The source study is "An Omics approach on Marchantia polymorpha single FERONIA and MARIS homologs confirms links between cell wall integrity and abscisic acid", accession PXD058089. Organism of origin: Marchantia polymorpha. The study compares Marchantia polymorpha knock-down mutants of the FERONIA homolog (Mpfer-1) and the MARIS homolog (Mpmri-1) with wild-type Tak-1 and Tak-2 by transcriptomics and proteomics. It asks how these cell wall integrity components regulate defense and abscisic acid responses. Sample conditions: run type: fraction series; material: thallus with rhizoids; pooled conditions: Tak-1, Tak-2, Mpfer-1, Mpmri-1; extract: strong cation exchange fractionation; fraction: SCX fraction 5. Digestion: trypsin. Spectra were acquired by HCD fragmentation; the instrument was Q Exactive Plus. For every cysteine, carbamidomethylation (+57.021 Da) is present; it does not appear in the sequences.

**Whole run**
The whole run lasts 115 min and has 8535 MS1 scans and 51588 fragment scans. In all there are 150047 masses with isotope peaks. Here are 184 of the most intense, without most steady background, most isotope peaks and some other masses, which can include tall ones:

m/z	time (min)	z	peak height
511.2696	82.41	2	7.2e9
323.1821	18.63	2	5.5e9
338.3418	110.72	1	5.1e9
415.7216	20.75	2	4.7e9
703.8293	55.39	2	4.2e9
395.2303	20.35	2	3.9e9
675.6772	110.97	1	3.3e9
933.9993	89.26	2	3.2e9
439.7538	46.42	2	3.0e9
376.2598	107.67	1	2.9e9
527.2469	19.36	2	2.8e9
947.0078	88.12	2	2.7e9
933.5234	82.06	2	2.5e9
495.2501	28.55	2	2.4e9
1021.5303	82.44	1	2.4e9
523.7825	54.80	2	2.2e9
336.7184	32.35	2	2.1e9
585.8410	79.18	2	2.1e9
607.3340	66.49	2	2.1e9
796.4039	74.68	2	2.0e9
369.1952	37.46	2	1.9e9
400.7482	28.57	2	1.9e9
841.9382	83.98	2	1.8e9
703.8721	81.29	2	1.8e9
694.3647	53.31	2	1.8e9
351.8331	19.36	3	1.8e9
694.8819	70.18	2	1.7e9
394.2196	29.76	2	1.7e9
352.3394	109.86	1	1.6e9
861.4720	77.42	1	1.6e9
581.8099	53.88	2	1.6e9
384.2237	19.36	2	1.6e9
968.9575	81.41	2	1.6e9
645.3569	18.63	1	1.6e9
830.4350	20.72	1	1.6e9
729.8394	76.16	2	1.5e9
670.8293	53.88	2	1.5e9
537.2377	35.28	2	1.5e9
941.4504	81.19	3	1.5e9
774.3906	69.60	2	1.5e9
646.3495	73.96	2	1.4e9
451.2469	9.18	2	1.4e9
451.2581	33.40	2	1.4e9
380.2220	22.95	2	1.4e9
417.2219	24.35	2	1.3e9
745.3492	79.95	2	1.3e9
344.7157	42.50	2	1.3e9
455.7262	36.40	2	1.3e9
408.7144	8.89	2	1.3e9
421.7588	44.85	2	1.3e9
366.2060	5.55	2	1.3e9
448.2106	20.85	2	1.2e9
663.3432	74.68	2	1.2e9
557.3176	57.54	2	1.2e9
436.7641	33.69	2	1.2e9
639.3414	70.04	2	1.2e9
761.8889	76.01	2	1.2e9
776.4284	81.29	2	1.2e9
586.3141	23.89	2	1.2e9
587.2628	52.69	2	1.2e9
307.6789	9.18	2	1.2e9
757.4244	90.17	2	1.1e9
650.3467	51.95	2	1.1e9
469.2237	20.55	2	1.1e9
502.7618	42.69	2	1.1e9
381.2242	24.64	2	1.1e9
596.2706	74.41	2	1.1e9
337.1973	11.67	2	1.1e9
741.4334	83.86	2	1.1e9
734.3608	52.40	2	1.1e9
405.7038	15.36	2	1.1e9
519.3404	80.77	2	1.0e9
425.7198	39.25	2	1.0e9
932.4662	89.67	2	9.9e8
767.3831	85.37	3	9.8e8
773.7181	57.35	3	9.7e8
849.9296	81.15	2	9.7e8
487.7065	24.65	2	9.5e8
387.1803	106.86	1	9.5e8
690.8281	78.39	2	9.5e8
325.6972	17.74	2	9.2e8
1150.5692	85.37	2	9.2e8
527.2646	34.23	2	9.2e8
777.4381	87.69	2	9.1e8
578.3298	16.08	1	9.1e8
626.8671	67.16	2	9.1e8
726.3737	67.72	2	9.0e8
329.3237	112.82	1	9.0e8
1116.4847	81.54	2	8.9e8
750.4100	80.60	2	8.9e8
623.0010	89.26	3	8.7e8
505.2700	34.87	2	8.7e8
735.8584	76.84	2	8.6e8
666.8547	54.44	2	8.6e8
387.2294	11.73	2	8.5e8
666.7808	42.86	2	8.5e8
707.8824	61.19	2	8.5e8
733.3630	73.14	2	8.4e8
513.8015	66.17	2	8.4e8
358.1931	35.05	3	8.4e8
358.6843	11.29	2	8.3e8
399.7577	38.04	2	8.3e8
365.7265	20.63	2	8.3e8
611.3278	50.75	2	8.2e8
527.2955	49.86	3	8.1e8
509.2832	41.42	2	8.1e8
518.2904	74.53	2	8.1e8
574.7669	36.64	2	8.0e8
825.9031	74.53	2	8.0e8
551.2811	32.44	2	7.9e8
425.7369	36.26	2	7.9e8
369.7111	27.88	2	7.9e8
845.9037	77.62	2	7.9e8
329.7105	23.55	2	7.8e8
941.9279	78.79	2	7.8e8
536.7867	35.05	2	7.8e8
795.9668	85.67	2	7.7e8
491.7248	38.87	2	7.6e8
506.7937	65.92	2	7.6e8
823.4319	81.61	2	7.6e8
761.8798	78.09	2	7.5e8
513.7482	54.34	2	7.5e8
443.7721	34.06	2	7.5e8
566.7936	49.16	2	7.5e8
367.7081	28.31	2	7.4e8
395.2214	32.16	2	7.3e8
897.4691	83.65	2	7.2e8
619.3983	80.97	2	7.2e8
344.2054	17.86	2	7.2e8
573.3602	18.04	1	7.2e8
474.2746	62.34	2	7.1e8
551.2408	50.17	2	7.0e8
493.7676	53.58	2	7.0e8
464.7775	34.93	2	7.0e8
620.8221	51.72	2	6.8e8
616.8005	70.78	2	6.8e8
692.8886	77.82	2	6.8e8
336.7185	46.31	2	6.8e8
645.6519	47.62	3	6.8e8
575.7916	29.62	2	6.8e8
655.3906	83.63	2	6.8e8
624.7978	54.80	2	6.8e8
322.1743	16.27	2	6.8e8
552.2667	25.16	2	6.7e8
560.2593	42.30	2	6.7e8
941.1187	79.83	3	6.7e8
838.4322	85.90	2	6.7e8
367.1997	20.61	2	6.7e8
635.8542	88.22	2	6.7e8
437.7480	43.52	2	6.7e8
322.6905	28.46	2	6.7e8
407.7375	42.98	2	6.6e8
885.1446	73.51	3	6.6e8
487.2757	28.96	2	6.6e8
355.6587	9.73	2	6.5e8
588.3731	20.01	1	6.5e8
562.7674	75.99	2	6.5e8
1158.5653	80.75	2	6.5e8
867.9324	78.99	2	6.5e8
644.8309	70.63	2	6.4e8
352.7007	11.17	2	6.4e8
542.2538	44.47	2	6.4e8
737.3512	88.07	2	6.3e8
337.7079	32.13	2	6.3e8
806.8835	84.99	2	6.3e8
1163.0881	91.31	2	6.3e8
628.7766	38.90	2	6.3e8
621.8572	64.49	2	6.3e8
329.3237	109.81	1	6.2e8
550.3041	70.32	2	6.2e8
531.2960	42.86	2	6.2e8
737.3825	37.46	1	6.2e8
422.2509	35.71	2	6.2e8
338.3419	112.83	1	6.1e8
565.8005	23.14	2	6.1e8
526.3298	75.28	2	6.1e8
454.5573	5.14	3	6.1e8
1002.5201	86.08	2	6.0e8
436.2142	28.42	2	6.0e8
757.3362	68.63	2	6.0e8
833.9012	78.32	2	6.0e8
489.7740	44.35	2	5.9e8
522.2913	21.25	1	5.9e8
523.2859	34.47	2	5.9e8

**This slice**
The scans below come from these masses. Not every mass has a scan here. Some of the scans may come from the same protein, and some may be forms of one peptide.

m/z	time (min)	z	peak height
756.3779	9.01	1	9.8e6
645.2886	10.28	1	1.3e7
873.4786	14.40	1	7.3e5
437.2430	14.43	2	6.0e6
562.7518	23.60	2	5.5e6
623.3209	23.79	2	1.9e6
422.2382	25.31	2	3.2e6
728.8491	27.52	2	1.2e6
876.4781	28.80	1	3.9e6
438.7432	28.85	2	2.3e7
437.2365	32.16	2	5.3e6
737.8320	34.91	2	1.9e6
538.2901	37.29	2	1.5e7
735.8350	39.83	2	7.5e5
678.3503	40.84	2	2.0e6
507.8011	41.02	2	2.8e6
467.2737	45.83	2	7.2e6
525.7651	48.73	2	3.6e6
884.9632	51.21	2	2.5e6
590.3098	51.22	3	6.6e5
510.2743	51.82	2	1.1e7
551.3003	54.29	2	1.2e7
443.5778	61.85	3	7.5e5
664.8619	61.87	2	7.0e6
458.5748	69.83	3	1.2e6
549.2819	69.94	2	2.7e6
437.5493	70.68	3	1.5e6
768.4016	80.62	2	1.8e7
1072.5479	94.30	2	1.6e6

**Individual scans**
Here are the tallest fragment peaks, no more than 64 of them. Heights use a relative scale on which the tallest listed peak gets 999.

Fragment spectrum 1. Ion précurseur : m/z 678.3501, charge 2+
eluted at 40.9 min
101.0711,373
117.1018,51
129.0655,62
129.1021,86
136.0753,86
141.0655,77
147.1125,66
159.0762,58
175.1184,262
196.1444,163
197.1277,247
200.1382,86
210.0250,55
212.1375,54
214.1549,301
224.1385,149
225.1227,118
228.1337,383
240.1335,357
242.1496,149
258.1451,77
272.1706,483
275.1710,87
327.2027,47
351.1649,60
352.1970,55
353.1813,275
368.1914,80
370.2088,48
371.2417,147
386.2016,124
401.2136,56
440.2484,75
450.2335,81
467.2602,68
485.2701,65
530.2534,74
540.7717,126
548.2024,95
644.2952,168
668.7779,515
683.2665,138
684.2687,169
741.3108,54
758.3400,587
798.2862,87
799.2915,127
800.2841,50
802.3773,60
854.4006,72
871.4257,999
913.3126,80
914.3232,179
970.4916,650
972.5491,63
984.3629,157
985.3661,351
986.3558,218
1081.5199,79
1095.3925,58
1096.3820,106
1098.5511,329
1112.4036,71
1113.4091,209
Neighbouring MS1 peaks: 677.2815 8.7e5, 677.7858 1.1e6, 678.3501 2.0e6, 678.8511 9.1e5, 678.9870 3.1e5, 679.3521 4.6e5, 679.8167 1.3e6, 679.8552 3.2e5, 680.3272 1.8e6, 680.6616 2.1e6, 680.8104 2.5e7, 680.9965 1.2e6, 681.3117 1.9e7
Fragment assignments: 175.1184 is y1 | 272.1706 is y2 | 401.2136 is y3 | 530.2534 is y4 | 644.2952 is y5 | 758.3400 is y6 | 871.4257 is y7 | 970.4916 is y8 | 1098.5511 is y9 | 159.0762 is b2 | 258.1451 is b3 | 386.2016 is b4 | 485.2701 is b5 | 741.3108 is y6-NH3 | 854.4006 is y7-NH3 | 1081.5199 is y9-NH3 | 540.7717 is y9-H2O²⁺ | 141.0655 is b2-H2O | 240.1335 is b3-H2O | 368.1914 is b4-H2O | 467.2602 is b5-H2O | 200.1382 is VQ-CO internal | 228.1337 is VQ internal | 327.2027 is VQV internal | 101.0711 is immonium Q
Call: GTVQVINNEEPR (99%)
Source protein: UBX domain-containing protein (AXG93_1783s1110, A0A176VDC3)

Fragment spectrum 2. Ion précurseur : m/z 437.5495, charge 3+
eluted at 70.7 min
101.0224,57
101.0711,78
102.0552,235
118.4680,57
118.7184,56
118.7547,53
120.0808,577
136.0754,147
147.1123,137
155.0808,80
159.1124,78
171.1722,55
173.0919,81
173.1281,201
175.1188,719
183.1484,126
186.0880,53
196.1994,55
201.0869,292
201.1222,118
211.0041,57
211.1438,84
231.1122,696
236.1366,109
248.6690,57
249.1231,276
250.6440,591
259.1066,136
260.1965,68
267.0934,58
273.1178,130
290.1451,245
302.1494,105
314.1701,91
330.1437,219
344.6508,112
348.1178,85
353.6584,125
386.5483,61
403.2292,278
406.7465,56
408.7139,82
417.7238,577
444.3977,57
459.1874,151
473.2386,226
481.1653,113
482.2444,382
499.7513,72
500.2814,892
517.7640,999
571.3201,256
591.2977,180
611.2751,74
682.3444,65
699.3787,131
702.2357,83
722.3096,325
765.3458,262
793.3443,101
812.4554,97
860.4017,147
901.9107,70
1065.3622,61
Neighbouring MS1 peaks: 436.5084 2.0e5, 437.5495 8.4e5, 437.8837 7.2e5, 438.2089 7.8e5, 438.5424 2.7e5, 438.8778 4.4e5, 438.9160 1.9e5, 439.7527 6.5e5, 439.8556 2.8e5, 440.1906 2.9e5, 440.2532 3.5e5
Fragment assignments: none
Call: no peptide assigned

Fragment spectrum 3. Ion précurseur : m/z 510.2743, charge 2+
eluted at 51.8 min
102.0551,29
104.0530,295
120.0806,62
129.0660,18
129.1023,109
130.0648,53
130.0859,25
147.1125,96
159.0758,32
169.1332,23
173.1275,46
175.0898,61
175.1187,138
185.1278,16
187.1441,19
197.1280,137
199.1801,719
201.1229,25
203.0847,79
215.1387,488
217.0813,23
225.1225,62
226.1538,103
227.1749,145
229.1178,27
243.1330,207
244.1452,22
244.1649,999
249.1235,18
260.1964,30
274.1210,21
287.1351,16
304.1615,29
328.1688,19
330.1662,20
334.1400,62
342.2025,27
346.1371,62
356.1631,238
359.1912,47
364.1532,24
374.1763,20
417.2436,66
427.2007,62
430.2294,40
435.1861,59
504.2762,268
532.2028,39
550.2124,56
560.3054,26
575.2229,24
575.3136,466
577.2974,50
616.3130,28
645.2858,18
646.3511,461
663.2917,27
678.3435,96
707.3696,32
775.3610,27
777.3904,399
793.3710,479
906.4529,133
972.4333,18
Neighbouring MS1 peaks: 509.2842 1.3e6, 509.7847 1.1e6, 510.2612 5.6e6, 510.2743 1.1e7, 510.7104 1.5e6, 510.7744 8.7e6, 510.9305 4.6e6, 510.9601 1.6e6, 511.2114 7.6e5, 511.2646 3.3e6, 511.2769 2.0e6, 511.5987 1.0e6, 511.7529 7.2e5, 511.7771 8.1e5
Fragment assignments: 147.1125 is y1 | 244.1649 is y2 | 359.1912 is y3 | 430.2294 is y4 | 577.2974 is y5 | 678.3435 is y6 | 793.3710 is y7 | 906.4529 is y8 | 227.1749 is b2 | 342.2025 is b3 | 129.1023 is y1-H2O | 130.0859 is y1-NH3 | 226.1538 is y2-H2O | 775.3610 is y7-H2O | 199.1801 is a2 | 330.1662 is IDT internal | 334.1400 is FAD internal | 435.1861 is DTFA internal | 120.0806 is immonium F
Call: IIDTFADPK (99%)
Source protein: Anion-transporting ATPase-like domain-containing protein (Mp_7g02840, A0AAF6BVI3)
Likely also present: ELMAASLER [z=2] - 175.1187 is y1 | 243.1330 is b2 | 304.1615 is y2 | 374.1763 is b3 | 417.2436 is y3 | 504.2762 is y4 | 575.3136 is y5 | 646.3511 is y6 | 777.3904 is y7

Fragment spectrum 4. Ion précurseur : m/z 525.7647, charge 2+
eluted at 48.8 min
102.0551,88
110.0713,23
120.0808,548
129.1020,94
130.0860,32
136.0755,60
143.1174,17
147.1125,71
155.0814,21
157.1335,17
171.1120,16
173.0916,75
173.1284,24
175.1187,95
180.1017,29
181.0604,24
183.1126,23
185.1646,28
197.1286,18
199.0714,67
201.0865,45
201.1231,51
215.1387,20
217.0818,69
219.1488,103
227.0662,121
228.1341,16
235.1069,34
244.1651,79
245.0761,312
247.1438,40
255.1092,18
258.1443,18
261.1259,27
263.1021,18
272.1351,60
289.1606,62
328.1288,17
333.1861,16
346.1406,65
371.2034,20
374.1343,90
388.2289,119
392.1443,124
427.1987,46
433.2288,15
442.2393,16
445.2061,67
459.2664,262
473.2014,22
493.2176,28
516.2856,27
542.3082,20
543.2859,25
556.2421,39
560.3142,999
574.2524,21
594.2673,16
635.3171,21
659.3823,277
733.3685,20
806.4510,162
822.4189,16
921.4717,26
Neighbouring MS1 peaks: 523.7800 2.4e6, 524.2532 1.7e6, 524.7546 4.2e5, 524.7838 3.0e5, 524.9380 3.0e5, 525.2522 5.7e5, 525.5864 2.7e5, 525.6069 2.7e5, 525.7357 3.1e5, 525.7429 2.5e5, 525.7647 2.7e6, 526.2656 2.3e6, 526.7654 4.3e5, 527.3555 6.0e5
Fragment assignments: 175.1187 is y1 | 289.1606 is y2 | 388.2289 is y3 | 459.2664 is y4 | 560.3142 is y5 | 659.3823 is y6 | 806.4510 is y7 | 921.4717 is y8 | 245.0761 is b2 | 392.1443 is b3 | 272.1351 is y2-NH3 | 371.2034 is y3-NH3 | 442.2393 is y4-NH3 | 542.3082 is y5-H2O | 543.2859 is y5-NH3 | 227.0662 is b2-H2O | 374.1343 is b3-H2O | 473.2014 is b4-H2O | 574.2524 is b5-H2O | 102.0551 is a1 | 217.0818 is a2 | 143.1174 is AV-CO internal | 155.0814 is TA-H2O internal | 171.1120 is AV internal | 173.0916 is TA internal | 173.1284 is VT-CO internal | 183.1126 is VT-H2O internal | 201.1231 is VT internal | 219.1488 is FV-CO internal | 235.1069 is DF-CO internal | 247.1438 is FV internal | 263.1021 is DF internal | 120.0808 is immonium F
Call: EDFVTAVNR (99%)
Source protein: Ubiquinone biosynthesis monooxygenase COQ6, mitochondrial (COQ6, A0A176VVT1)

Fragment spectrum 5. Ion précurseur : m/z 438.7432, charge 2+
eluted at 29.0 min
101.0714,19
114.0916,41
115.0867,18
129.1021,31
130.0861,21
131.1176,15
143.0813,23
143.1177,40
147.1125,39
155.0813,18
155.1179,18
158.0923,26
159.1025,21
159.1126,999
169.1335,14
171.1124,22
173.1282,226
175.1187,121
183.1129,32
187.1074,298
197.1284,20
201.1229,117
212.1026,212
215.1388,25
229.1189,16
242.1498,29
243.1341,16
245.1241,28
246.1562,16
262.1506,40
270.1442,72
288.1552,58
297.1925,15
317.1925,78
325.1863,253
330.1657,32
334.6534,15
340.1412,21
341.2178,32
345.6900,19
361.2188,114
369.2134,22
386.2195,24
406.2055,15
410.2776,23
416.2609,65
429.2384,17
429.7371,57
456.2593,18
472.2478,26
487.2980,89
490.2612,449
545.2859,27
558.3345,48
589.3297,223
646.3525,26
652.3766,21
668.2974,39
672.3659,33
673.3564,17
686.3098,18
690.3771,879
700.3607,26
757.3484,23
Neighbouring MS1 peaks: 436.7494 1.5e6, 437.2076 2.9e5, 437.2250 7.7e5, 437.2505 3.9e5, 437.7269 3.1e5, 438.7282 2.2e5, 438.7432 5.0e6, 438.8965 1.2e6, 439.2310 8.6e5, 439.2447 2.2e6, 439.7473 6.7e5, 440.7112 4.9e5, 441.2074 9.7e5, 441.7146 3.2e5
Fragment assignments: 175.1187 is y1 | 262.1506 is y2 | 361.2188 is y3 | 490.2612 is y4 | 589.3297 is y5 | 690.3771 is y6 | 345.6900 is y6²⁺ | 187.1074 is b2 | 288.1552 is b3 | 158.0923 is y1-NH3 | 245.1241 is y2-NH3 | 472.2478 is y4-H2O | 672.3659 is y6-H2O | 673.3564 is y6-NH3 | 386.2195 is y7-H2O²⁺ | 270.1442 is b3-H2O | 369.2134 is b4-H2O | 159.1126 is a2 | 429.7371 is parent-H2O²⁺ | 173.1282 is VT-CO internal | 183.1129 is VT-H2O internal | 201.1229 is VT internal | 229.1189 is VE internal | 330.1657 is TVE internal
Call: SVTVEVSR (99%)
Source protein: Small ribosomal subunit protein uS17c (AXG93_115s1400, A0A176W5W3)

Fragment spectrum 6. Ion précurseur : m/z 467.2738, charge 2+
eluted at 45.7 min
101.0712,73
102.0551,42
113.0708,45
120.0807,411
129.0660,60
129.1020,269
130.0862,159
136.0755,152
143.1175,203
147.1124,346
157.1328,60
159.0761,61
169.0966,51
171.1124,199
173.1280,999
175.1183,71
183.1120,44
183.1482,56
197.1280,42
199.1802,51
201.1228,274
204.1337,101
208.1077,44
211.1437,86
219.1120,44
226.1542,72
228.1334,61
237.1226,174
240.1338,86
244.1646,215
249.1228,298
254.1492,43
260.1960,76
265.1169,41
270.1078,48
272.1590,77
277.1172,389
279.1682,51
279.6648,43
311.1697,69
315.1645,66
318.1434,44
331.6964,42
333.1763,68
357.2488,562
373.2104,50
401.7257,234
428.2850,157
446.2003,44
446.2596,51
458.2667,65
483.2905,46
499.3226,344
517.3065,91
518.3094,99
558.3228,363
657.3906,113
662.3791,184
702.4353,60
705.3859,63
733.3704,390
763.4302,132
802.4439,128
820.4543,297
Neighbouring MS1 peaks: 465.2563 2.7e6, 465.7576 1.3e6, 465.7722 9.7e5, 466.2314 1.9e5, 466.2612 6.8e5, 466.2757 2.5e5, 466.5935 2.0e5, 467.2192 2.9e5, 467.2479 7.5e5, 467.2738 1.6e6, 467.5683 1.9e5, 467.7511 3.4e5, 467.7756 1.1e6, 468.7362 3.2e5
Fragment assignments: 147.1124 is y1 | 260.1960 is y2 | 357.2488 is y3 | 428.2850 is y4 | 499.3226 is y5 | 662.3791 is y6 | 331.6964 is y6²⁺ | 763.4302 is y7 | 820.4543 is y8 | 171.1124 is b2 | 272.1590 is b3 | 129.1020 is y1-H2O | 130.0862 is y1-NH3 | 373.2104 is y7-H2O²⁺ | 802.4439 is y8-H2O | 401.7257 is y8-H2O²⁺ | 254.1492 is b3-H2O | 143.1175 is a2 | 244.1646 is a3 | 458.2667 is parent-H2O²⁺ | 240.1338 is AAP internal | 136.0755 is immonium Y
Call: LGTYAAPLK (99%)
Source protein: Anion-transporting ATPase-like domain-containing protein (Mp_7g02840, A0AAF6BVI3)

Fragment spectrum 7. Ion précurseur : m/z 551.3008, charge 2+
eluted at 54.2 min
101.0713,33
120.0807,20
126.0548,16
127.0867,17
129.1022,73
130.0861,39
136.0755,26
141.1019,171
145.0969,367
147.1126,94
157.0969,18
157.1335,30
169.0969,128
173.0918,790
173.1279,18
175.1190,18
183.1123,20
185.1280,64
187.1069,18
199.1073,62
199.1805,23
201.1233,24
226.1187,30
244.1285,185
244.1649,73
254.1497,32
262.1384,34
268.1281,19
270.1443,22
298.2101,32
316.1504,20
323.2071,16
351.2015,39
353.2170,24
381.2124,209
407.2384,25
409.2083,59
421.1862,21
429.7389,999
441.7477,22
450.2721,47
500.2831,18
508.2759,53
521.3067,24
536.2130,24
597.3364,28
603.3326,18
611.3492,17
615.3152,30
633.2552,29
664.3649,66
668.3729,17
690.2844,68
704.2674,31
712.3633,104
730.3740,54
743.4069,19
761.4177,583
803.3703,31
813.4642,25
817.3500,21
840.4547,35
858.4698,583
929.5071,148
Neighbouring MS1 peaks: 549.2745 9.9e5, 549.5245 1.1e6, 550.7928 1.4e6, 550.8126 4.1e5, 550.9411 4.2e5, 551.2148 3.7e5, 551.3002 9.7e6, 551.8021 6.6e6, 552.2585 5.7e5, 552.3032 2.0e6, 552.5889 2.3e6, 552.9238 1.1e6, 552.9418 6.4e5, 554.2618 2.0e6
Fragment assignments: 147.1126 is y1 | 262.1384 is y2 | 409.2083 is y3 | 508.2759 is y4 | 664.3649 is y6 | 761.4177 is y7 | 381.2124 is y7²⁺ | 858.4698 is y8 | 429.7389 is y8²⁺ | 929.5071 is y9 | 173.0918 is b2 | 244.1285 is b3 | 840.4547 is b9 | 129.1022 is y1-H2O | 130.0861 is y1-NH3 | 743.4069 is y7-H2O | 226.1187 is b3-H2O | 145.0969 is a2 | 141.1019 is AP-CO internal | 157.0969 is GV internal | 169.0969 is AP internal | 254.1497 is PGV internal | 351.2015 is PPGV internal | 353.2170 is PGVV internal | 450.2721 is PPGVV internal | 500.2831 is PGVVF internal | 597.3364 is PPGVVF internal | 615.3152 is PGVVFD internal | 120.0807 is immonium F
Call: TAAPPGVVFDK (99%)
Source protein: Anion-transporting ATPase-like domain-containing protein (Mp_7g02840, A0AAF6BVI3)

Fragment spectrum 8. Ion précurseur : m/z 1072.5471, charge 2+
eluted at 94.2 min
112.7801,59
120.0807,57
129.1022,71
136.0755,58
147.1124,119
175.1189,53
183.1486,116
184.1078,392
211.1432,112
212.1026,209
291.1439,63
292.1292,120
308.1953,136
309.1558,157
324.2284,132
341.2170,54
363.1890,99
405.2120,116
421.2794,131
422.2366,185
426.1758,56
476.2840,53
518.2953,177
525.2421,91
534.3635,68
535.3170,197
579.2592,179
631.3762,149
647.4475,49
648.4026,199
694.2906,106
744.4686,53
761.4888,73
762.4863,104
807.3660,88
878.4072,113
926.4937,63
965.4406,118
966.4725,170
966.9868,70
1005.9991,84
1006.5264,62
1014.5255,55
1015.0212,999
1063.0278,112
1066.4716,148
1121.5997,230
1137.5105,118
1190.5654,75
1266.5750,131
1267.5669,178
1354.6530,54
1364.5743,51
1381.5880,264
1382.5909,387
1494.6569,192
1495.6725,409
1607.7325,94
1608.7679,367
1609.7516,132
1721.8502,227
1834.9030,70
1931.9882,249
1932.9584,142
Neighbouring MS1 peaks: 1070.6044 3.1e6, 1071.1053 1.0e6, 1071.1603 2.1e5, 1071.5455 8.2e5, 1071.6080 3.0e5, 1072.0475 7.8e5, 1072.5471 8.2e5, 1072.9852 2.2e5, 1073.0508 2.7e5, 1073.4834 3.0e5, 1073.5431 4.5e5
Fragment assignments: 147.1124 is y1 | 363.1890 is y3 | 579.2592 is y5 | 694.2906 is y6 | 807.3660 is y7 | 878.4072 is y8 | 965.4406 is y9 | 1066.4716 is y10 | 1137.5105 is y11 | 1266.5750 is y12 | 1381.5880 is y13 | 1494.6569 is y14 | 1607.7325 is y15 | 1014.5255 is y19²⁺ | 212.1026 is b2 | 309.1558 is b3 | 422.2366 is b4 | 535.3170 is b5 | 648.4026 is b6 | 761.4888 is b7 | 129.1022 is y1-H2O | 525.2421 is y10-NH3²⁺ | 1364.5743 is y13-NH3 | 1005.9991 is y19-NH3²⁺ | 291.1439 is b3-H2O | 292.1292 is b3-NH3 | 405.2120 is b4-NH3 | 518.2953 is b5-NH3 | 631.3762 is b6-NH3 | 744.4686 is b7-NH3 | 184.1078 is a2 | 1063.0278 is parent-NH3²⁺ | 183.1486 is PI-CO internal | 211.1432 is PI internal | 308.1953 is PPI internal | 324.2284 is PIL internal | 421.2794 is PPIL internal | 534.3635 is PPILL internal | 647.4475 is PPILLL internal | 762.4863 is b7 M+1 | 1015.0212 is y19²⁺ M+1 | 1382.5909 is y13 M+1 | 1495.6725 is y14 M+1
Call: NPPILLLDEATSALDSESEK with an M+2 precursor (99%)
Source protein: Uncharacterized protein (AXG93_4689s1230, A0A176WKF0)

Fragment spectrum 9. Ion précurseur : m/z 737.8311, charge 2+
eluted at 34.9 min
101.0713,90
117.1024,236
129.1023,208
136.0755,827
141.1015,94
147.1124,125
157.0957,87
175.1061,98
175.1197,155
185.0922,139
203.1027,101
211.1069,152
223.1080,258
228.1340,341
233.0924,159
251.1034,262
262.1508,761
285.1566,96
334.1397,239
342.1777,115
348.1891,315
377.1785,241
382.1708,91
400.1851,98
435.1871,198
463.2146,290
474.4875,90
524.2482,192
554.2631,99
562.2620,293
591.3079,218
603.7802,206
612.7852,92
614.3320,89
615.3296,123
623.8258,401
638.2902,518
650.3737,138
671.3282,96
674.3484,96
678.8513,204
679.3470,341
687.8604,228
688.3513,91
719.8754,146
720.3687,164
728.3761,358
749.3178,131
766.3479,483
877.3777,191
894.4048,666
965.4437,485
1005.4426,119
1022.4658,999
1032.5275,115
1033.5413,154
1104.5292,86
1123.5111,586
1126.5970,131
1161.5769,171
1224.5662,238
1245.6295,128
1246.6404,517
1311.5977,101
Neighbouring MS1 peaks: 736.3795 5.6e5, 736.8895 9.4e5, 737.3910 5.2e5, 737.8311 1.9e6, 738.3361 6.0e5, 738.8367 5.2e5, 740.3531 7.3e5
Fragment assignments: 175.1197 is y1 | 262.1508 is y2 | 377.1785 is y3 | 524.2482 is y4 | 638.2902 is y5 | 766.3479 is y6 | 894.4048 is y7 | 965.4437 is y8 | 1022.4658 is y9 | 1123.5111 is y10 | 562.2620 is y10²⁺ | 1224.5662 is y11 | 612.7852 is y11²⁺ | 1311.5977 is y12 | 251.1034 is b2 | 749.3178 is y6-NH3 | 877.3777 is y7-NH3 | 1005.4426 is y9-NH3 | 603.7802 is y11-H2O²⁺ | 233.0924 is b2-H2O | 334.1397 is b3-H2O | 435.1871 is b4-H2O | 223.1080 is a2 | 175.1061 is TT-CO internal | 185.0922 is TT-H2O internal | 203.1027 is TT internal | 101.0713 is immonium Q | 136.0755 is immonium Y
Call: YSTTGAQQNFDSR (99%)
Source protein: a variant or close relative of Uncharacterized protein (AXG93_1865s1280, A0A176WGB8)

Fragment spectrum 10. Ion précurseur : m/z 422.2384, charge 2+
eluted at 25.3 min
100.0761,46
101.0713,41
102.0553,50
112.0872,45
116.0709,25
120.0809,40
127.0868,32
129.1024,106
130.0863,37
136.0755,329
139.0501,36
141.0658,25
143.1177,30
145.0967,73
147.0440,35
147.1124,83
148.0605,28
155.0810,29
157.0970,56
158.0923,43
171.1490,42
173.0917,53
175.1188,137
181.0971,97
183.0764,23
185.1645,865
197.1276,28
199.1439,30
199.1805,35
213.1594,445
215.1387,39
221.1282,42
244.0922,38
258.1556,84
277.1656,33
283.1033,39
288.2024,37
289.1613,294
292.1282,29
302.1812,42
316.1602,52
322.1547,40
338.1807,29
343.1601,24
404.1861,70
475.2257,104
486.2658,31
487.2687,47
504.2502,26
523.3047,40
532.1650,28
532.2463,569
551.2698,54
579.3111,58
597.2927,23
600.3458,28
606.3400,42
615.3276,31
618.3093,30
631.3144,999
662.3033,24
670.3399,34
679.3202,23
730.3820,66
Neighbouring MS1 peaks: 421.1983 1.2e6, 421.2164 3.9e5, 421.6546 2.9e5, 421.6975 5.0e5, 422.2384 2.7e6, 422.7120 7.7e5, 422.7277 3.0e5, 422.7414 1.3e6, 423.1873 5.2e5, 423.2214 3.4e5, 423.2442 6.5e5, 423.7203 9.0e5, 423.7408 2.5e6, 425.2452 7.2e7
Fragment assignments: 175.1188 is y1 | 289.1613 is y3 | 404.1861 is y4 | 475.2257 is y5 | 532.2463 is y6 | 631.3144 is y7 | 316.1602 is y7²⁺ | 730.3820 is y8 | 213.1594 is b2 | 158.0923 is y1-NH3 | 185.1645 is a2 | 129.1024 is VG-CO internal | 157.0970 is VG internal | 171.1490 is VV-CO internal | 199.1439 is VV internal | 244.0922 is GAD internal | 343.1601 is VGAD internal | 112.0872 is immonium R-NH3
Call: LVVGADGGR (99%)
Source protein: Ubiquinone biosynthesis monooxygenase COQ6, mitochondrial (COQ6, A0A176VVT1)

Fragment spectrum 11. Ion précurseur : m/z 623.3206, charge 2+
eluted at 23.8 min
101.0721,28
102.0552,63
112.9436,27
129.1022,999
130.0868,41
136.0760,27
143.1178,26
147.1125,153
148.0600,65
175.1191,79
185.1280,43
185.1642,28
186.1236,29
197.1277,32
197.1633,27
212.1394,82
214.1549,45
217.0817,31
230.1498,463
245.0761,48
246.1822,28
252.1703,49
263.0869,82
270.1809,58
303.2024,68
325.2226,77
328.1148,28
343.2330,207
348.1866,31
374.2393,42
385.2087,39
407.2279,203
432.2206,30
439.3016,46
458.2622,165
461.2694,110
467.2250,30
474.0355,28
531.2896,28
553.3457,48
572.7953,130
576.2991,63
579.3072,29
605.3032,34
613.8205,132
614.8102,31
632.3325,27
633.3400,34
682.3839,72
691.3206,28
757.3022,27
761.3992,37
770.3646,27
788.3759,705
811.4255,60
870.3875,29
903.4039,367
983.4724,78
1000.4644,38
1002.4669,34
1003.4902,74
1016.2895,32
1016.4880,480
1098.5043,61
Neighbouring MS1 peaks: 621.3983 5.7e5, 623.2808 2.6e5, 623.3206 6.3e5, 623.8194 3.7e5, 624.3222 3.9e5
Fragment assignments: 147.1125 is y1 | 246.1822 is y2 | 303.2024 is y3 | 374.2393 is y4 | 461.2694 is y5 | 576.2991 is y6 | 691.3206 is y7 | 788.3759 is y8 | 903.4039 is y9 | 1016.4880 is y10 | 572.7953 is y11²⁺ | 230.1498 is b2 | 343.2330 is b3 | 458.2622 is b4 | 1000.4644 is b10 | 129.1022 is y1-H2O | 130.0868 is y1-NH3 | 770.3646 is y8-H2O | 212.1394 is b2-H2O | 325.2226 is b3-H2O | 614.8102 is parent-NH3²⁺ | 328.1148 is DPD internal
Call: TKIDPDDSAGVK (99%)
Source protein: Uncharacterized protein (AXG93_4689s1230, A0A176WKF0)

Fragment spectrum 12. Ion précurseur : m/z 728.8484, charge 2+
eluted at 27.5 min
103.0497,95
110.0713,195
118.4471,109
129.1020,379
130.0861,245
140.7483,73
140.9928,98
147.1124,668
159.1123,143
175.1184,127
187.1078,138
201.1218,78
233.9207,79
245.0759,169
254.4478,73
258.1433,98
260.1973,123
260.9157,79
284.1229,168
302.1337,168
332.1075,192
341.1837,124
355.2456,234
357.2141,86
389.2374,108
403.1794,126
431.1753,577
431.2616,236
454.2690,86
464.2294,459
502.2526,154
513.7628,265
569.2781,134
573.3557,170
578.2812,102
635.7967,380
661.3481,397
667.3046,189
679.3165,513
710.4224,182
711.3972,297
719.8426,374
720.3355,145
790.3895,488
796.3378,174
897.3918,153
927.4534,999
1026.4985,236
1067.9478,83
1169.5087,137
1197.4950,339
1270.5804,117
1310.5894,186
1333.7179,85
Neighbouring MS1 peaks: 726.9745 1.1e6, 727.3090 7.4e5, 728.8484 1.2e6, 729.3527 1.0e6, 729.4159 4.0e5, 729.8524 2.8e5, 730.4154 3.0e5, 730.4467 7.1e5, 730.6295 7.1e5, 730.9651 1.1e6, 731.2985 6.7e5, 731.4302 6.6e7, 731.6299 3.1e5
Fragment assignments: 147.1124 is y1 | 260.1973 is y2 | 431.2616 is y4 | 661.3481 is y6 | 790.3895 is y7 | 927.4534 is y8 | 464.2294 is y8²⁺ | 513.7628 is y9²⁺ | 578.2812 is y10²⁺ | 1270.5804 is y11 | 635.7967 is y11²⁺ | 679.3165 is y12²⁺ | 187.1078 is b2 | 302.1337 is b3 | 431.1753 is b4 | 667.3046 is b6 | 796.3378 is b7 | 897.3918 is b8 | 1197.4950 is b11 | 1310.5894 is b12 | 129.1020 is y1-H2O | 130.0861 is y1-NH3 | 357.2141 is y3-NH3 | 569.2781 is y10-H2O²⁺ | 284.1229 is b3-H2O | 159.1123 is a2 | 403.1794 is a4 | 1169.5087 is a11 | 719.8426 is parent-H2O²⁺ | 720.3355 is parent-NH3²⁺ | 245.0759 is DE internal | 332.1075 is SDE internal | 110.0713 is immonium H
Call: VSDEVHETEGNIK (99%)
Source protein: Uncharacterized protein (AXG93_1865s1280, A0A176WGB8)

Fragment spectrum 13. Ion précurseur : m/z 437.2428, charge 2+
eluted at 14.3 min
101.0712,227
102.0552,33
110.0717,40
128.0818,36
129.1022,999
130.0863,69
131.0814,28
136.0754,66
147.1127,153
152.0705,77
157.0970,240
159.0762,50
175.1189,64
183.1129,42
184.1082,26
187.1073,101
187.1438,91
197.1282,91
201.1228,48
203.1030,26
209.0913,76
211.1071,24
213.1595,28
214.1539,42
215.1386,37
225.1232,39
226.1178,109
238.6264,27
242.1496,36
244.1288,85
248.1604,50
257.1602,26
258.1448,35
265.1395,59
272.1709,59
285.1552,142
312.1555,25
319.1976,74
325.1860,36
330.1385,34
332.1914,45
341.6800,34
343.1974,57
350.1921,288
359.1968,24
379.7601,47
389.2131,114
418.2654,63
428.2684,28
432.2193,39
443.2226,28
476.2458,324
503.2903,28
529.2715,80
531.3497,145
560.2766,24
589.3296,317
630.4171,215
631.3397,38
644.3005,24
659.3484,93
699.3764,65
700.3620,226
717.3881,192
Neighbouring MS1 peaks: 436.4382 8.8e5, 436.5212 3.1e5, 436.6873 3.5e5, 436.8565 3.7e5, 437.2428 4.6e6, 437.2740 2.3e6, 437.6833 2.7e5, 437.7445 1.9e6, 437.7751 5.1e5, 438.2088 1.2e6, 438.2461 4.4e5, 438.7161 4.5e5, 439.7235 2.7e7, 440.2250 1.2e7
Fragment assignments: 147.1127 is y1 | 332.1914 is y3 | 389.2131 is y4 | 476.2458 is y5 | 238.6264 is y5²⁺ | 589.3296 is y6 | 717.3881 is y7 | 359.1968 is y7²⁺ | 157.0970 is b2 | 285.1552 is b3 | 130.0863 is y1-NH3 | 258.1448 is y2-NH3 | 699.3764 is y7-H2O | 700.3620 is y7-NH3 | 350.1921 is y7-H2O²⁺ | 129.1022 is a2 | 257.1602 is a3 | 183.1129 is LS-H2O internal | 201.1228 is LS internal | 214.1539 is QL-CO internal | 242.1496 is QL internal | 330.1385 is SGGQ internal | 101.0712 is immonium Q
Call: GVQLSGGQK (99%)
Source protein: Uncharacterized protein (AXG93_4689s1230, A0A176WKF0)
Likely also present: DKVIVATK [z=2] - 244.1288 is b2 | 248.1604 is y2 | 319.1976 is y3 | 343.1974 is b3 | 418.2654 is y4 | 531.3497 is y5 | 630.4171 is y6

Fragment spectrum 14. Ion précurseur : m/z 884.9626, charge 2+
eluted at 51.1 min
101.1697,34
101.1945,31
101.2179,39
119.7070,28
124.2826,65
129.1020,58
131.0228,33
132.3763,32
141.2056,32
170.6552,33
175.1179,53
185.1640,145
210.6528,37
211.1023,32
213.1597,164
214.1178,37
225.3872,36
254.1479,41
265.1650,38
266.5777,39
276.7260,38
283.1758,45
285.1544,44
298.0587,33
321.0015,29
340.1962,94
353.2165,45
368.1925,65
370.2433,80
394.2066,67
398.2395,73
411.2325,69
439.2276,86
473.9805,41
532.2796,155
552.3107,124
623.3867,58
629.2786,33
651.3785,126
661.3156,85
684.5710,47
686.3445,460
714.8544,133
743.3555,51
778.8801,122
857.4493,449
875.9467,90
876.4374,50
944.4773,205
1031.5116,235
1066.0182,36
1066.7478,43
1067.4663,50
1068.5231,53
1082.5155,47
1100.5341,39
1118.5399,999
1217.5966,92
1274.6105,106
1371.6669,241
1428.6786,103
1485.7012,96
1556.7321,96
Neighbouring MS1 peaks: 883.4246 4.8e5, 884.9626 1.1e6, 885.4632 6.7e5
Fragment assignments: 175.1179 is y1 | 532.2796 is y5 | 661.3156 is y6 | 857.4493 is y8 | 944.4773 is y9 | 1031.5116 is y10 | 1118.5399 is y11 | 1217.5966 is y12 | 1274.6105 is y13 | 1371.6669 is y14 | 686.3445 is y14²⁺ | 1428.6786 is y15 | 714.8544 is y15²⁺ | 1485.7012 is y16 | 743.3555 is y16²⁺ | 1556.7321 is y17 | 778.8801 is y17²⁺ | 213.1597 is b2 | 398.2395 is b5 | 552.3107 is b7 | 651.3785 is b8 | 1100.5341 is y11-H2O | 185.1640 is a2 | 370.2433 is a5 | 623.3867 is a8 | 875.9467 is parent-H2O²⁺ | 876.4374 is parent-NH3²⁺ | 254.1479 is PGV internal
Call: VLAGGPGVSSSPVEGAQTR (99%)
Source protein: Uncharacterized protein (AXG93_1865s1280, A0A176WGB8)

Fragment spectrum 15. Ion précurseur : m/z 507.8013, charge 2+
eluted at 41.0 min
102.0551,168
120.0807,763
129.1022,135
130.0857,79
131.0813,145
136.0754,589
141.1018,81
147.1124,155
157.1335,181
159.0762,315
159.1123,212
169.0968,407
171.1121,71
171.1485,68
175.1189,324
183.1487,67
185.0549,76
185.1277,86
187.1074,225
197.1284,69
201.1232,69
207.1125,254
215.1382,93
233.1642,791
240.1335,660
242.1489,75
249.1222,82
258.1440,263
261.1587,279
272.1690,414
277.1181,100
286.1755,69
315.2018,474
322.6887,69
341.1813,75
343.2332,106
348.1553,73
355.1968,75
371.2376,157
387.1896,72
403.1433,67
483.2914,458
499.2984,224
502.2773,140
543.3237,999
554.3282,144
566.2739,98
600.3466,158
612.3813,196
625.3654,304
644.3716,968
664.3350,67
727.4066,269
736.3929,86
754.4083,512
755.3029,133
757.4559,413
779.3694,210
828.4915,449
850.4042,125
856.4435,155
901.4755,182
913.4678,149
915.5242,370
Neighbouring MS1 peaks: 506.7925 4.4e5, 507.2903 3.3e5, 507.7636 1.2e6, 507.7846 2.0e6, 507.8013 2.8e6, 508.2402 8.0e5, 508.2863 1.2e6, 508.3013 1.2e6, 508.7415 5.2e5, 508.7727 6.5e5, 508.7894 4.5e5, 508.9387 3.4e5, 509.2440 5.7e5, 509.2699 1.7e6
Fragment assignments: 175.1189 is y1 | 543.3237 is y5 | 272.1690 is y5²⁺ | 644.3716 is y6 | 322.6887 is y6²⁺ | 757.4559 is y7 | 828.4915 is y8 | 915.5242 is y9 | 187.1074 is b2 | 258.1440 is b3 | 169.0968 is b2-H2O | 240.1335 is b3-H2O | 159.1123 is a2 | 286.1755 is AIT internal
Call: VSAITPATVR (99%)
Source protein: Ubiquinone biosynthesis monooxygenase COQ6, mitochondrial (COQ6, A0A176VVT1)
Likely also present: IFEAAPAPAK [z=2] - 147.1124 is y1 | 261.1587 is b2 | 315.2018 is y3 | 483.2914 is y5 | 554.3282 is y6 | 625.3654 is y7 | 754.4083 is y8 | 901.4755 is y9

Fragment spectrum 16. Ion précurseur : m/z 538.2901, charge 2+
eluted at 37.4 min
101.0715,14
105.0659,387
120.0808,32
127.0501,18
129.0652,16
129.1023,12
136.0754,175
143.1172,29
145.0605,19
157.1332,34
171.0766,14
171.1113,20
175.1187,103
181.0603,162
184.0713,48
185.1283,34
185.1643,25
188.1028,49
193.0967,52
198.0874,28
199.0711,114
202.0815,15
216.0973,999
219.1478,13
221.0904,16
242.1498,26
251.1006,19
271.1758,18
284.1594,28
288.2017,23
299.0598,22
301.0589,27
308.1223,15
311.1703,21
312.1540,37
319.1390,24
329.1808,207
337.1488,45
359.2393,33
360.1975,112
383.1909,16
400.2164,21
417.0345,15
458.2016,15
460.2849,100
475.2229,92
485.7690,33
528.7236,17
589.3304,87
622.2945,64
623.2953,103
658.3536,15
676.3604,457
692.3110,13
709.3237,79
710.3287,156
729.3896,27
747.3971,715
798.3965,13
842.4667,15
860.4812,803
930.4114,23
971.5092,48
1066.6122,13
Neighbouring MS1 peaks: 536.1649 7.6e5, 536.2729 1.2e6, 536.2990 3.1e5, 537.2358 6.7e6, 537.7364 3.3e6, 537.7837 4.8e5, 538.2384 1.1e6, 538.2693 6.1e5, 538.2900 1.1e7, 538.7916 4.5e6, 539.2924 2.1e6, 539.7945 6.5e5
Fragment assignments: 175.1187 is y1 | 288.2017 is y2 | 359.2393 is y3 | 460.2849 is y4 | 589.3304 is y5 | 676.3604 is y6 | 747.3971 is y7 | 860.4812 is y8 | 216.0973 is b2 | 329.1808 is b3 | 400.2164 is b4 | 271.1758 is y2-NH3 | 658.3536 is y6-H2O | 729.3896 is y7-H2O | 842.4667 is y8-H2O | 971.5092 is y9-NH3 | 485.7690 is y9-H2O²⁺ | 198.0874 is b2-H2O | 199.0711 is b2-NH3 | 311.1703 is b3-H2O | 312.1540 is b3-NH3 | 383.1909 is b4-NH3 | 188.1028 is a2 | 157.1332 is LA-CO internal | 185.1283 is LA internal | 242.1498 is QL internal | 101.0715 is immonium Q
Call: SQLASETALR (99%)
Source protein: Anion-transporting ATPase-like domain-containing protein (Mp_7g02840, A0AAF6BVI3)

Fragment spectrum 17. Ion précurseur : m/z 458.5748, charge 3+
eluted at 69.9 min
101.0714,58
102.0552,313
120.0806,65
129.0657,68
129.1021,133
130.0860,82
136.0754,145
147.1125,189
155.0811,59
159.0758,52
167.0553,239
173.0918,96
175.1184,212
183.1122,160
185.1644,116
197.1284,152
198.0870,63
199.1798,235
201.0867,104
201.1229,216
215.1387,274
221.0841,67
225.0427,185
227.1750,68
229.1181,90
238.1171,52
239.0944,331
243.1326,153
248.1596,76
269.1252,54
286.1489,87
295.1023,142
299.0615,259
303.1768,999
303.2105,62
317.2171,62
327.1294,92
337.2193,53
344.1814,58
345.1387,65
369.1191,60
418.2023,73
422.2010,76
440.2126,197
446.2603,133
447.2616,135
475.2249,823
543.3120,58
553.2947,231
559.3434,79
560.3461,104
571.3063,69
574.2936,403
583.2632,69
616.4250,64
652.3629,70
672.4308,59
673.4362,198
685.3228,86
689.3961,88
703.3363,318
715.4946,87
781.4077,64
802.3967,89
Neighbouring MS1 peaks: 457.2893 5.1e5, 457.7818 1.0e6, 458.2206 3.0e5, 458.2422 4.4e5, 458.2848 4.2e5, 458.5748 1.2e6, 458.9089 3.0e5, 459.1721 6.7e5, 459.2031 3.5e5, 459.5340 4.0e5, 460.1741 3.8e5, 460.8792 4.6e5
Fragment assignments: 175.1184 is y1 | 303.1768 is y2 | 418.2023 is y3 | 475.2249 is y4 | 238.1171 is y4²⁺ | 574.2936 is y5 | 703.3363 is y6 | 802.3967 is y7 | 345.1387 is b4 | 571.3063 is b6 | 286.1489 is y2-NH3 | 685.3228 is y6-H2O | 198.0870 is b3-H2O | 327.1294 is b4-H2O | 440.2126 is b5-H2O | 553.2947 is b6-H2O | 652.3629 is b7-H2O | 781.4077 is b8-H2O | 543.3120 is a6 | 159.0758 is GT internal | 199.1798 is LL-CO internal | 201.1229 is VE-CO internal | 215.1387 is EL-CO internal | 227.1750 is LL internal | 229.1181 is VE internal | 243.1326 is EL internal | 344.1814 is TEL internal | 101.0714 is immonium Q | 102.0552 is immonium E
Call: GGTELLVEVGDQR with an M+1 precursor (99%)
Source protein: Anion-transporting ATPase-like domain-containing protein (Mp_7g02840, A0AAF6BVI3)

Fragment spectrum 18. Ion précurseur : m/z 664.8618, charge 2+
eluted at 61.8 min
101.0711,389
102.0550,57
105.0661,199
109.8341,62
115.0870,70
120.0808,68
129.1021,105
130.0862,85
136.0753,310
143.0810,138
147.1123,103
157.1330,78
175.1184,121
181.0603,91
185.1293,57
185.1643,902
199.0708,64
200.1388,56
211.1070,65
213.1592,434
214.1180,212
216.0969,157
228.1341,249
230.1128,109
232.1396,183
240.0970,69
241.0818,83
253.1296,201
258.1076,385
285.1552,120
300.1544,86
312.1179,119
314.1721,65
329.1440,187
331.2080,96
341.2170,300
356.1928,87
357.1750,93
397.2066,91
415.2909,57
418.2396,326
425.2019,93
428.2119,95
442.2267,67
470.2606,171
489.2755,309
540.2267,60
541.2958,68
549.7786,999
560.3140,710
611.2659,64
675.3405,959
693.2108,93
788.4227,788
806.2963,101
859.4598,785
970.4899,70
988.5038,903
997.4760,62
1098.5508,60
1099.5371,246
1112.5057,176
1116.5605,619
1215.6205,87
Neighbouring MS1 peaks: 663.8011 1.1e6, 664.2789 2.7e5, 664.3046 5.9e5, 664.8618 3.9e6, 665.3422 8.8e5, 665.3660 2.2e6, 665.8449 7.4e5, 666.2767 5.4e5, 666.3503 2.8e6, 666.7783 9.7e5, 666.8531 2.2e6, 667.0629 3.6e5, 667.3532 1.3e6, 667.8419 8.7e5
Fragment assignments: 175.1184 is y1 | 232.1396 is y2 | 331.2080 is y3 | 418.2396 is y4 | 489.2755 is y5 | 560.3140 is y6 | 675.3405 is y7 | 788.4227 is y8 | 859.4598 is y9 | 988.5038 is y10 | 1116.5605 is y11 | 1215.6205 is y12 | 213.1592 is b2 | 341.2170 is b3 | 470.2606 is b4 | 541.2958 is b5 | 970.4899 is y10-H2O | 1098.5508 is y11-H2O | 1099.5371 is y11-NH3 | 549.7786 is y11-H2O²⁺ | 185.1643 is a2 | 115.0870 is AA-CO internal | 143.0810 is AA internal | 157.1330 is AL-CO internal | 185.1293 is AL internal | 200.1388 is VQ-CO internal | 228.1341 is VQ internal | 230.1128 is AAS internal | 240.0970 is QE-H2O internal | 258.1076 is QE internal | 300.1544 is ALD internal | 314.1721 is EAL internal | 329.1440 is QEA internal | 357.1750 is VQE internal | 428.2119 is VQEA internal | 442.2267 is QEAL internal | 101.0711 is immonium Q | 102.0550 is immonium E
Call: IVQEALDAASVGR (99%)
Source protein: Uncharacterized protein (AXG93_4689s1230, A0A176WKF0)

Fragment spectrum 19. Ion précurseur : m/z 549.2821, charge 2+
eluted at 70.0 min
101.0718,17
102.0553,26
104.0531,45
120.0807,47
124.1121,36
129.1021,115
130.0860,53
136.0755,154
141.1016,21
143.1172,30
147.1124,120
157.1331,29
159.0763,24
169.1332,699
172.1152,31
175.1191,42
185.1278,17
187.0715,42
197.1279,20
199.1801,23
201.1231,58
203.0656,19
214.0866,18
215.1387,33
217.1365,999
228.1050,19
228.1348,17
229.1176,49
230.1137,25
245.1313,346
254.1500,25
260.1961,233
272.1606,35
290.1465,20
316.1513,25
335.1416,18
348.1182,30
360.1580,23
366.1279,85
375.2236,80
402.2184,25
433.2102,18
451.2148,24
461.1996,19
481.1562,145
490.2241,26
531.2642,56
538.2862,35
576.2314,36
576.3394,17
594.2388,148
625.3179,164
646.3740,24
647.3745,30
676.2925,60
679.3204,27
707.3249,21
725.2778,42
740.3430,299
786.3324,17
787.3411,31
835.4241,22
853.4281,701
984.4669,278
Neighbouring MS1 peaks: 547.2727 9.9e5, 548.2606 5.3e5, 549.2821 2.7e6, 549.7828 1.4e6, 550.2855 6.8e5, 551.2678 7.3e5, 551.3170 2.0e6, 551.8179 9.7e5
Fragment assignments: 147.1124 is y1 | 260.1961 is y2 | 375.2236 is y3 | 538.2862 is y4 | 625.3179 is y5 | 740.3430 is y6 | 853.4281 is y7 | 984.4669 is y8 | 245.1313 is b2 | 129.1021 is y1-H2O | 130.0860 is y1-NH3 | 835.4241 is y7-H2O | 217.1365 is a2 | 201.1231 is ID-CO internal | 203.0656 is DS internal | 229.1176 is ID internal | 316.1513 is IDS internal | 348.1182 is DSY-H2O internal | 360.1580 is MID internal | 366.1279 is DSY internal | 481.1562 is DSYD internal | 104.0531 is immonium M | 136.0755 is immonium Y
Call: IMIDSYDIK (99%)
Source protein: Uncharacterized protein (AXG93_4689s1230, A0A176WKF0)

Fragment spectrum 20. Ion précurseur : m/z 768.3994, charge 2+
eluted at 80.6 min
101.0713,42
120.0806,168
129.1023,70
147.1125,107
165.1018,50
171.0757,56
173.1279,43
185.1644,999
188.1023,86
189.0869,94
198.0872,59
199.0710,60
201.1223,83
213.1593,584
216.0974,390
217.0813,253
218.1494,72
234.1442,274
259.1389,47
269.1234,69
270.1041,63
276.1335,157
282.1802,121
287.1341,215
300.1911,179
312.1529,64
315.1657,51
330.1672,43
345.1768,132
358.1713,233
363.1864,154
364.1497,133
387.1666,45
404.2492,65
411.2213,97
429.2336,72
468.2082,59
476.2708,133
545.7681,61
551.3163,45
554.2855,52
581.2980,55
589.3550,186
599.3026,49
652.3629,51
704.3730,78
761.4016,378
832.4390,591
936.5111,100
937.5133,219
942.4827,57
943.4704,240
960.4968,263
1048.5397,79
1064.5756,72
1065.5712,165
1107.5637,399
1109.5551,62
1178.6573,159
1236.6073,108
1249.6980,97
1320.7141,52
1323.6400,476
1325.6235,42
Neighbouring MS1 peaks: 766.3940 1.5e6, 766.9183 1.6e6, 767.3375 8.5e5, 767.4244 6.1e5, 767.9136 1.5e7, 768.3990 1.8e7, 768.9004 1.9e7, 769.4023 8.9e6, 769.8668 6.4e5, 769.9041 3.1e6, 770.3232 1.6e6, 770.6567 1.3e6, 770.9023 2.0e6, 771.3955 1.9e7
Fragment assignments: 147.1125 is y1 | 234.1442 is y2 | 363.1864 is y3 | 476.2708 is y4 | 589.3550 is y5 | 761.4016 is y7 | 832.4390 is y8 | 960.4968 is y9 | 1107.5637 is y10 | 554.2855 is y10²⁺ | 1236.6073 is y11 | 1323.6400 is y12 | 213.1593 is b2 | 300.1911 is b3 | 429.2336 is b4 | 129.1023 is y1-H2O | 345.1768 is y3-H2O | 942.4827 is y9-H2O | 943.4704 is y9-NH3 | 545.7681 is y10-NH3²⁺ | 282.1802 is b3-H2O | 411.2213 is b4-H2O | 185.1644 is a2 | 173.1279 is LS-CO internal | 189.0869 is SE-CO internal | 199.0710 is SE-H2O internal | 201.1223 is LS internal | 217.0813 is SE internal | 276.1335 is FQ internal | 312.1529 is LSE-H2O internal | 330.1672 is LSE internal | 364.1497 is SEF internal | 101.0713 is immonium Q | 120.0806 is immonium F
Call: VLSEFQAGDLLESK (99%)
Source protein: Anion-transporting ATPase-like domain-containing protein (Mp_7g02840, A0AAF6BVI3)
Likely also present: NTAALQGNITFSVAK [z=2] - 216.0974 is b2 | 218.1494 is y2 | 287.1341 is b3 | 358.1713 is b4 | 404.2492 is y4 | 551.3163 is y5 | 652.3629 is y6 | 936.5111 is y9 | 1064.5756 is y10

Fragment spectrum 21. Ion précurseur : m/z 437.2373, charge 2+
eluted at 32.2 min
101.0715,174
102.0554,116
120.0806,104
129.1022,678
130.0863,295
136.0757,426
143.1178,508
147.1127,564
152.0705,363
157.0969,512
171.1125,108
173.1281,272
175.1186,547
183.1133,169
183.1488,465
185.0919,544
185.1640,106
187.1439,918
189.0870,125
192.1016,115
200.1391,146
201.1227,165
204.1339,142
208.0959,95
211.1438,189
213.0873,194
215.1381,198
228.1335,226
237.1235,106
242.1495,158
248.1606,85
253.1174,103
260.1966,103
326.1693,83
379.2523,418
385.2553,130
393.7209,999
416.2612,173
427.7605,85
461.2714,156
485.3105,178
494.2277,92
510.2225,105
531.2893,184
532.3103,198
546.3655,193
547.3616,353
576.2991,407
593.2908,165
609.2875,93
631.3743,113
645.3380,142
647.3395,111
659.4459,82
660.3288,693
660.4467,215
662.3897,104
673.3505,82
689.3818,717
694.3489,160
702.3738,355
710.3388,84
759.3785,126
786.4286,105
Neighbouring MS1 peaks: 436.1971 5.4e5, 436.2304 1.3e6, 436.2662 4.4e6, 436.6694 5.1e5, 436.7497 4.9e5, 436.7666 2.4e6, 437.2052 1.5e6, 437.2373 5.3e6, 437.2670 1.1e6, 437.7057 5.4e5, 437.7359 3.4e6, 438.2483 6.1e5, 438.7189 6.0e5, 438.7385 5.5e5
Fragment assignments: 147.1127 is y1 | 260.1966 is y2 | 461.2714 is y4 | 576.2991 is y5 | 689.3818 is y6 | 786.4286 is y7 | 393.7209 is y7²⁺ | 185.0919 is b2 | 129.1022 is y1-H2O | 130.0863 is y1-NH3 | 510.2225 is b5-NH3 | 710.3388 is b7-NH3 | 157.0969 is a2 | 326.1693 is PLD internal
Call: SPLDNSIK (99%)
Source protein: UBX domain-containing protein (AXG93_1783s1110, A0A176VDC3)

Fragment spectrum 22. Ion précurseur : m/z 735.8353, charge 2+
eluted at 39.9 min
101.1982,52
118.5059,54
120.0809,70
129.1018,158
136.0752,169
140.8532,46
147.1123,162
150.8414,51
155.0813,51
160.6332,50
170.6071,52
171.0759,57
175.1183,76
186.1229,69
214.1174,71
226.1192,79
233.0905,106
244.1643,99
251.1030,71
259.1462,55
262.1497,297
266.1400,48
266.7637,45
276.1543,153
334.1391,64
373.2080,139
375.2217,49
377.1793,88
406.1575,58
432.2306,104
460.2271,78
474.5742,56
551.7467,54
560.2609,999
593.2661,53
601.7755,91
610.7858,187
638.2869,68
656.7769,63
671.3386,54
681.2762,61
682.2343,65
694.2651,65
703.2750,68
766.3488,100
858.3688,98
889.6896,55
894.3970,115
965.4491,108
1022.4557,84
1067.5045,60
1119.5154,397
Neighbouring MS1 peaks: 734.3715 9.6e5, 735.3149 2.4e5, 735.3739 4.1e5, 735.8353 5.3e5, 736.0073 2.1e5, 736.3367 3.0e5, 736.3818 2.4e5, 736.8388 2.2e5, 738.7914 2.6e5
Fragment assignments: 175.1183 is y1 | 262.1497 is y2 | 377.1793 is y3 | 638.2869 is y5 | 766.3488 is y6 | 894.3970 is y7 | 965.4491 is y8 | 1022.4557 is y9 | 1119.5154 is y10 | 560.2609 is y10²⁺ | 610.7858 is y11²⁺ | 251.1030 is b2 | 551.7467 is y10-NH3²⁺ | 601.7755 is y11-H2O²⁺ | 233.0905 is b2-H2O | 334.1391 is b3-H2O | 155.0813 is PG internal | 226.1192 is PGA internal | 120.0809 is immonium F | 136.0752 is immonium Y
Call: YSTPGAQQNFDSR (99%)
Source protein: Uncharacterized protein (AXG93_1865s1280, A0A176WGB8)

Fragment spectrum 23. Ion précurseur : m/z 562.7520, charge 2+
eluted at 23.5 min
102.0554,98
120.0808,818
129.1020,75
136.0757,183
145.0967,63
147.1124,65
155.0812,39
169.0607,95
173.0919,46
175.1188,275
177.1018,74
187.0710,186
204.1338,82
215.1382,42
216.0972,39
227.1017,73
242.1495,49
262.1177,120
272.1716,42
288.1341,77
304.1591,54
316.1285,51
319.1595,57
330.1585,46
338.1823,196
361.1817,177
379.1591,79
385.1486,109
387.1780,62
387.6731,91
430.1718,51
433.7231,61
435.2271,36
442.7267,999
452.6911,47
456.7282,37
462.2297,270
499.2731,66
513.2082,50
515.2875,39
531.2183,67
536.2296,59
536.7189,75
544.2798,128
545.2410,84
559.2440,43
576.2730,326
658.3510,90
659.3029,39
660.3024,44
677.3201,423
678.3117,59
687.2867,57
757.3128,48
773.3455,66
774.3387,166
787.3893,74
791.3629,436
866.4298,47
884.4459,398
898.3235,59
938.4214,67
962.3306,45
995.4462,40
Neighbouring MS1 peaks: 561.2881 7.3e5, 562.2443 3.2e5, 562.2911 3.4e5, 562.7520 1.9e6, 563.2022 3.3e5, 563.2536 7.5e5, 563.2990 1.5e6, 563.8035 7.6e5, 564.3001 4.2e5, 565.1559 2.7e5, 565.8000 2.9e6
Fragment assignments: 175.1188 is y1 | 304.1591 is y2 | 361.1817 is y3 | 462.2297 is y4 | 576.2730 is y5 | 677.3201 is y6 | 791.3629 is y7 | 995.4462 is y9 | 187.0710 is b2 | 559.2440 is y5-NH3 | 659.3029 is y6-H2O | 330.1585 is y6-H2O²⁺ | 773.3455 is y7-H2O | 774.3387 is y7-NH3 | 387.1780 is y7-H2O²⁺ | 387.6731 is y7-NH3²⁺ | 169.0607 is b2-H2O | 316.1285 is b3-H2O | 430.1718 is b4-H2O | 531.2183 is b5-H2O | 102.0554 is a1 | 216.0972 is NT internal | 262.1177 is FN internal | 120.0808 is immonium F
Call: EGFNTNTGER (99%)
Source protein: Uncharacterized protein (AXG93_4689s1230, A0A176WKF0)

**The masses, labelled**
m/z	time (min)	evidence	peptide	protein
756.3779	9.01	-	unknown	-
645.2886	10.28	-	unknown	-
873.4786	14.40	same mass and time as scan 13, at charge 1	GVQLSGGQK	Uncharacterized protein (A0A176WKF0)
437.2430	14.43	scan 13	GVQLSGGQK	Uncharacterized protein (A0A176WKF0)
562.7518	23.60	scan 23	EGFNTNTGER	Uncharacterized protein (A0A176WKF0)
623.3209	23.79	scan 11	TKIDPDDSAGVK	Uncharacterized protein (A0A176WKF0)
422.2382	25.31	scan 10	LVVGADGGR	COQ6
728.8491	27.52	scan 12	VSDEVHETEGNIK	Uncharacterized protein (A0A176WGB8)
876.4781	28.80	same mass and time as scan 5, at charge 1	SVTVEVSR	Small ribosomal subunit protein uS17c (A0A176W5W3)
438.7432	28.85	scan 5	SVTVEVSR	Small ribosomal subunit protein uS17c (A0A176W5W3)
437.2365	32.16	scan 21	SPLDNSIK	UBX domain-containing protein (A0A176VDC3)
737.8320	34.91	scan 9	YSTTGAQQNFDSR	a variant or close relative of Uncharacterized protein (A0A176WGB8)
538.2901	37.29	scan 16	SQLASETALR	Anion-transporting ATPase-like domain-containing protein (A0AAF6BVI3)
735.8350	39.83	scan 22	YSTPGAQQNFDSR	Uncharacterized protein (A0A176WGB8)
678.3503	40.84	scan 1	GTVQVINNEEPR	UBX domain-containing protein (A0A176VDC3)
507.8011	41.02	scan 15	VSAITPATVR	COQ6
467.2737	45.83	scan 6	LGTYAAPLK	Anion-transporting ATPase-like domain-containing protein (A0AAF6BVI3)
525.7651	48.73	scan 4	EDFVTAVNR	COQ6
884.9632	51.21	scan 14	VLAGGPGVSSSPVEGAQTR	Uncharacterized protein (A0A176WGB8)
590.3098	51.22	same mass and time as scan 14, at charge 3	VLAGGPGVSSSPVEGAQTR	Uncharacterized protein (A0A176WGB8)
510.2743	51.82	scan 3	IIDTFADPK	Anion-transporting ATPase-like domain-containing protein (A0AAF6BVI3)
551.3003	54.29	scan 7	TAAPPGVVFDK	Anion-transporting ATPase-like domain-containing protein (A0AAF6BVI3)
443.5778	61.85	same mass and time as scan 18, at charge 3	IVQEALDAASVGR	Uncharacterized protein (A0A176WKF0)
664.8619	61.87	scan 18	IVQEALDAASVGR	Uncharacterized protein (A0A176WKF0)
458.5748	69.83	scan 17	GGTELLVEVGDQR with an M+1 precursor	Anion-transporting ATPase-like domain-containing protein (A0AAF6BVI3)
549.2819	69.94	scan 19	IMIDSYDIK	Uncharacterized protein (A0A176WKF0)
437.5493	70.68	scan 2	unknown	-
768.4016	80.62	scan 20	VLSEFQAGDLLESK	Anion-transporting ATPase-like domain-containing protein (A0AAF6BVI3)
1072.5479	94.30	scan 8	NPPILLLDEATSALDSESEK with an M+2 precursor	Uncharacterized protein (A0A176WKF0)

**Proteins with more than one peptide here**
- Scans 1 and 21: 2 peptides of UBX domain-containing protein (AXG93_1783s1110, A0A176VDC3). These scans cover residues 150-157 and 165-176 of its 587 residues.
- Scans 3, 6, 7, 16, 17 and 20: 6 peptides of Anion-transporting ATPase-like domain-containing protein (Mp_7g02840, A0AAF6BVI3). These scans cover residues 88-96, 254-262, 274-283, 340-353, 356-366 and 390-402 of its 432 residues.
- Scans 4, 10 and 15: 3 peptides of Ubiquinone biosynthesis monooxygenase COQ6, mitochondrial (COQ6, A0A176VVT1). These scans cover residues 839-848, 1012-1020 and 1094-1102 of its 1279 residues.
- Scans 8, 11, 13, 18, 19 and 23: 6 peptides of Uncharacterized protein (AXG93_4689s1230, A0A176WKF0). These scans cover residues 567-599, 1080-1091, 1158-1166 and 1225-1243 of its 1344 residues.
- Scans 9, 12, 14 and 22: 4 peptides of Uncharacterized protein (AXG93_1865s1280, A0A176WGB8) or of its close relatives.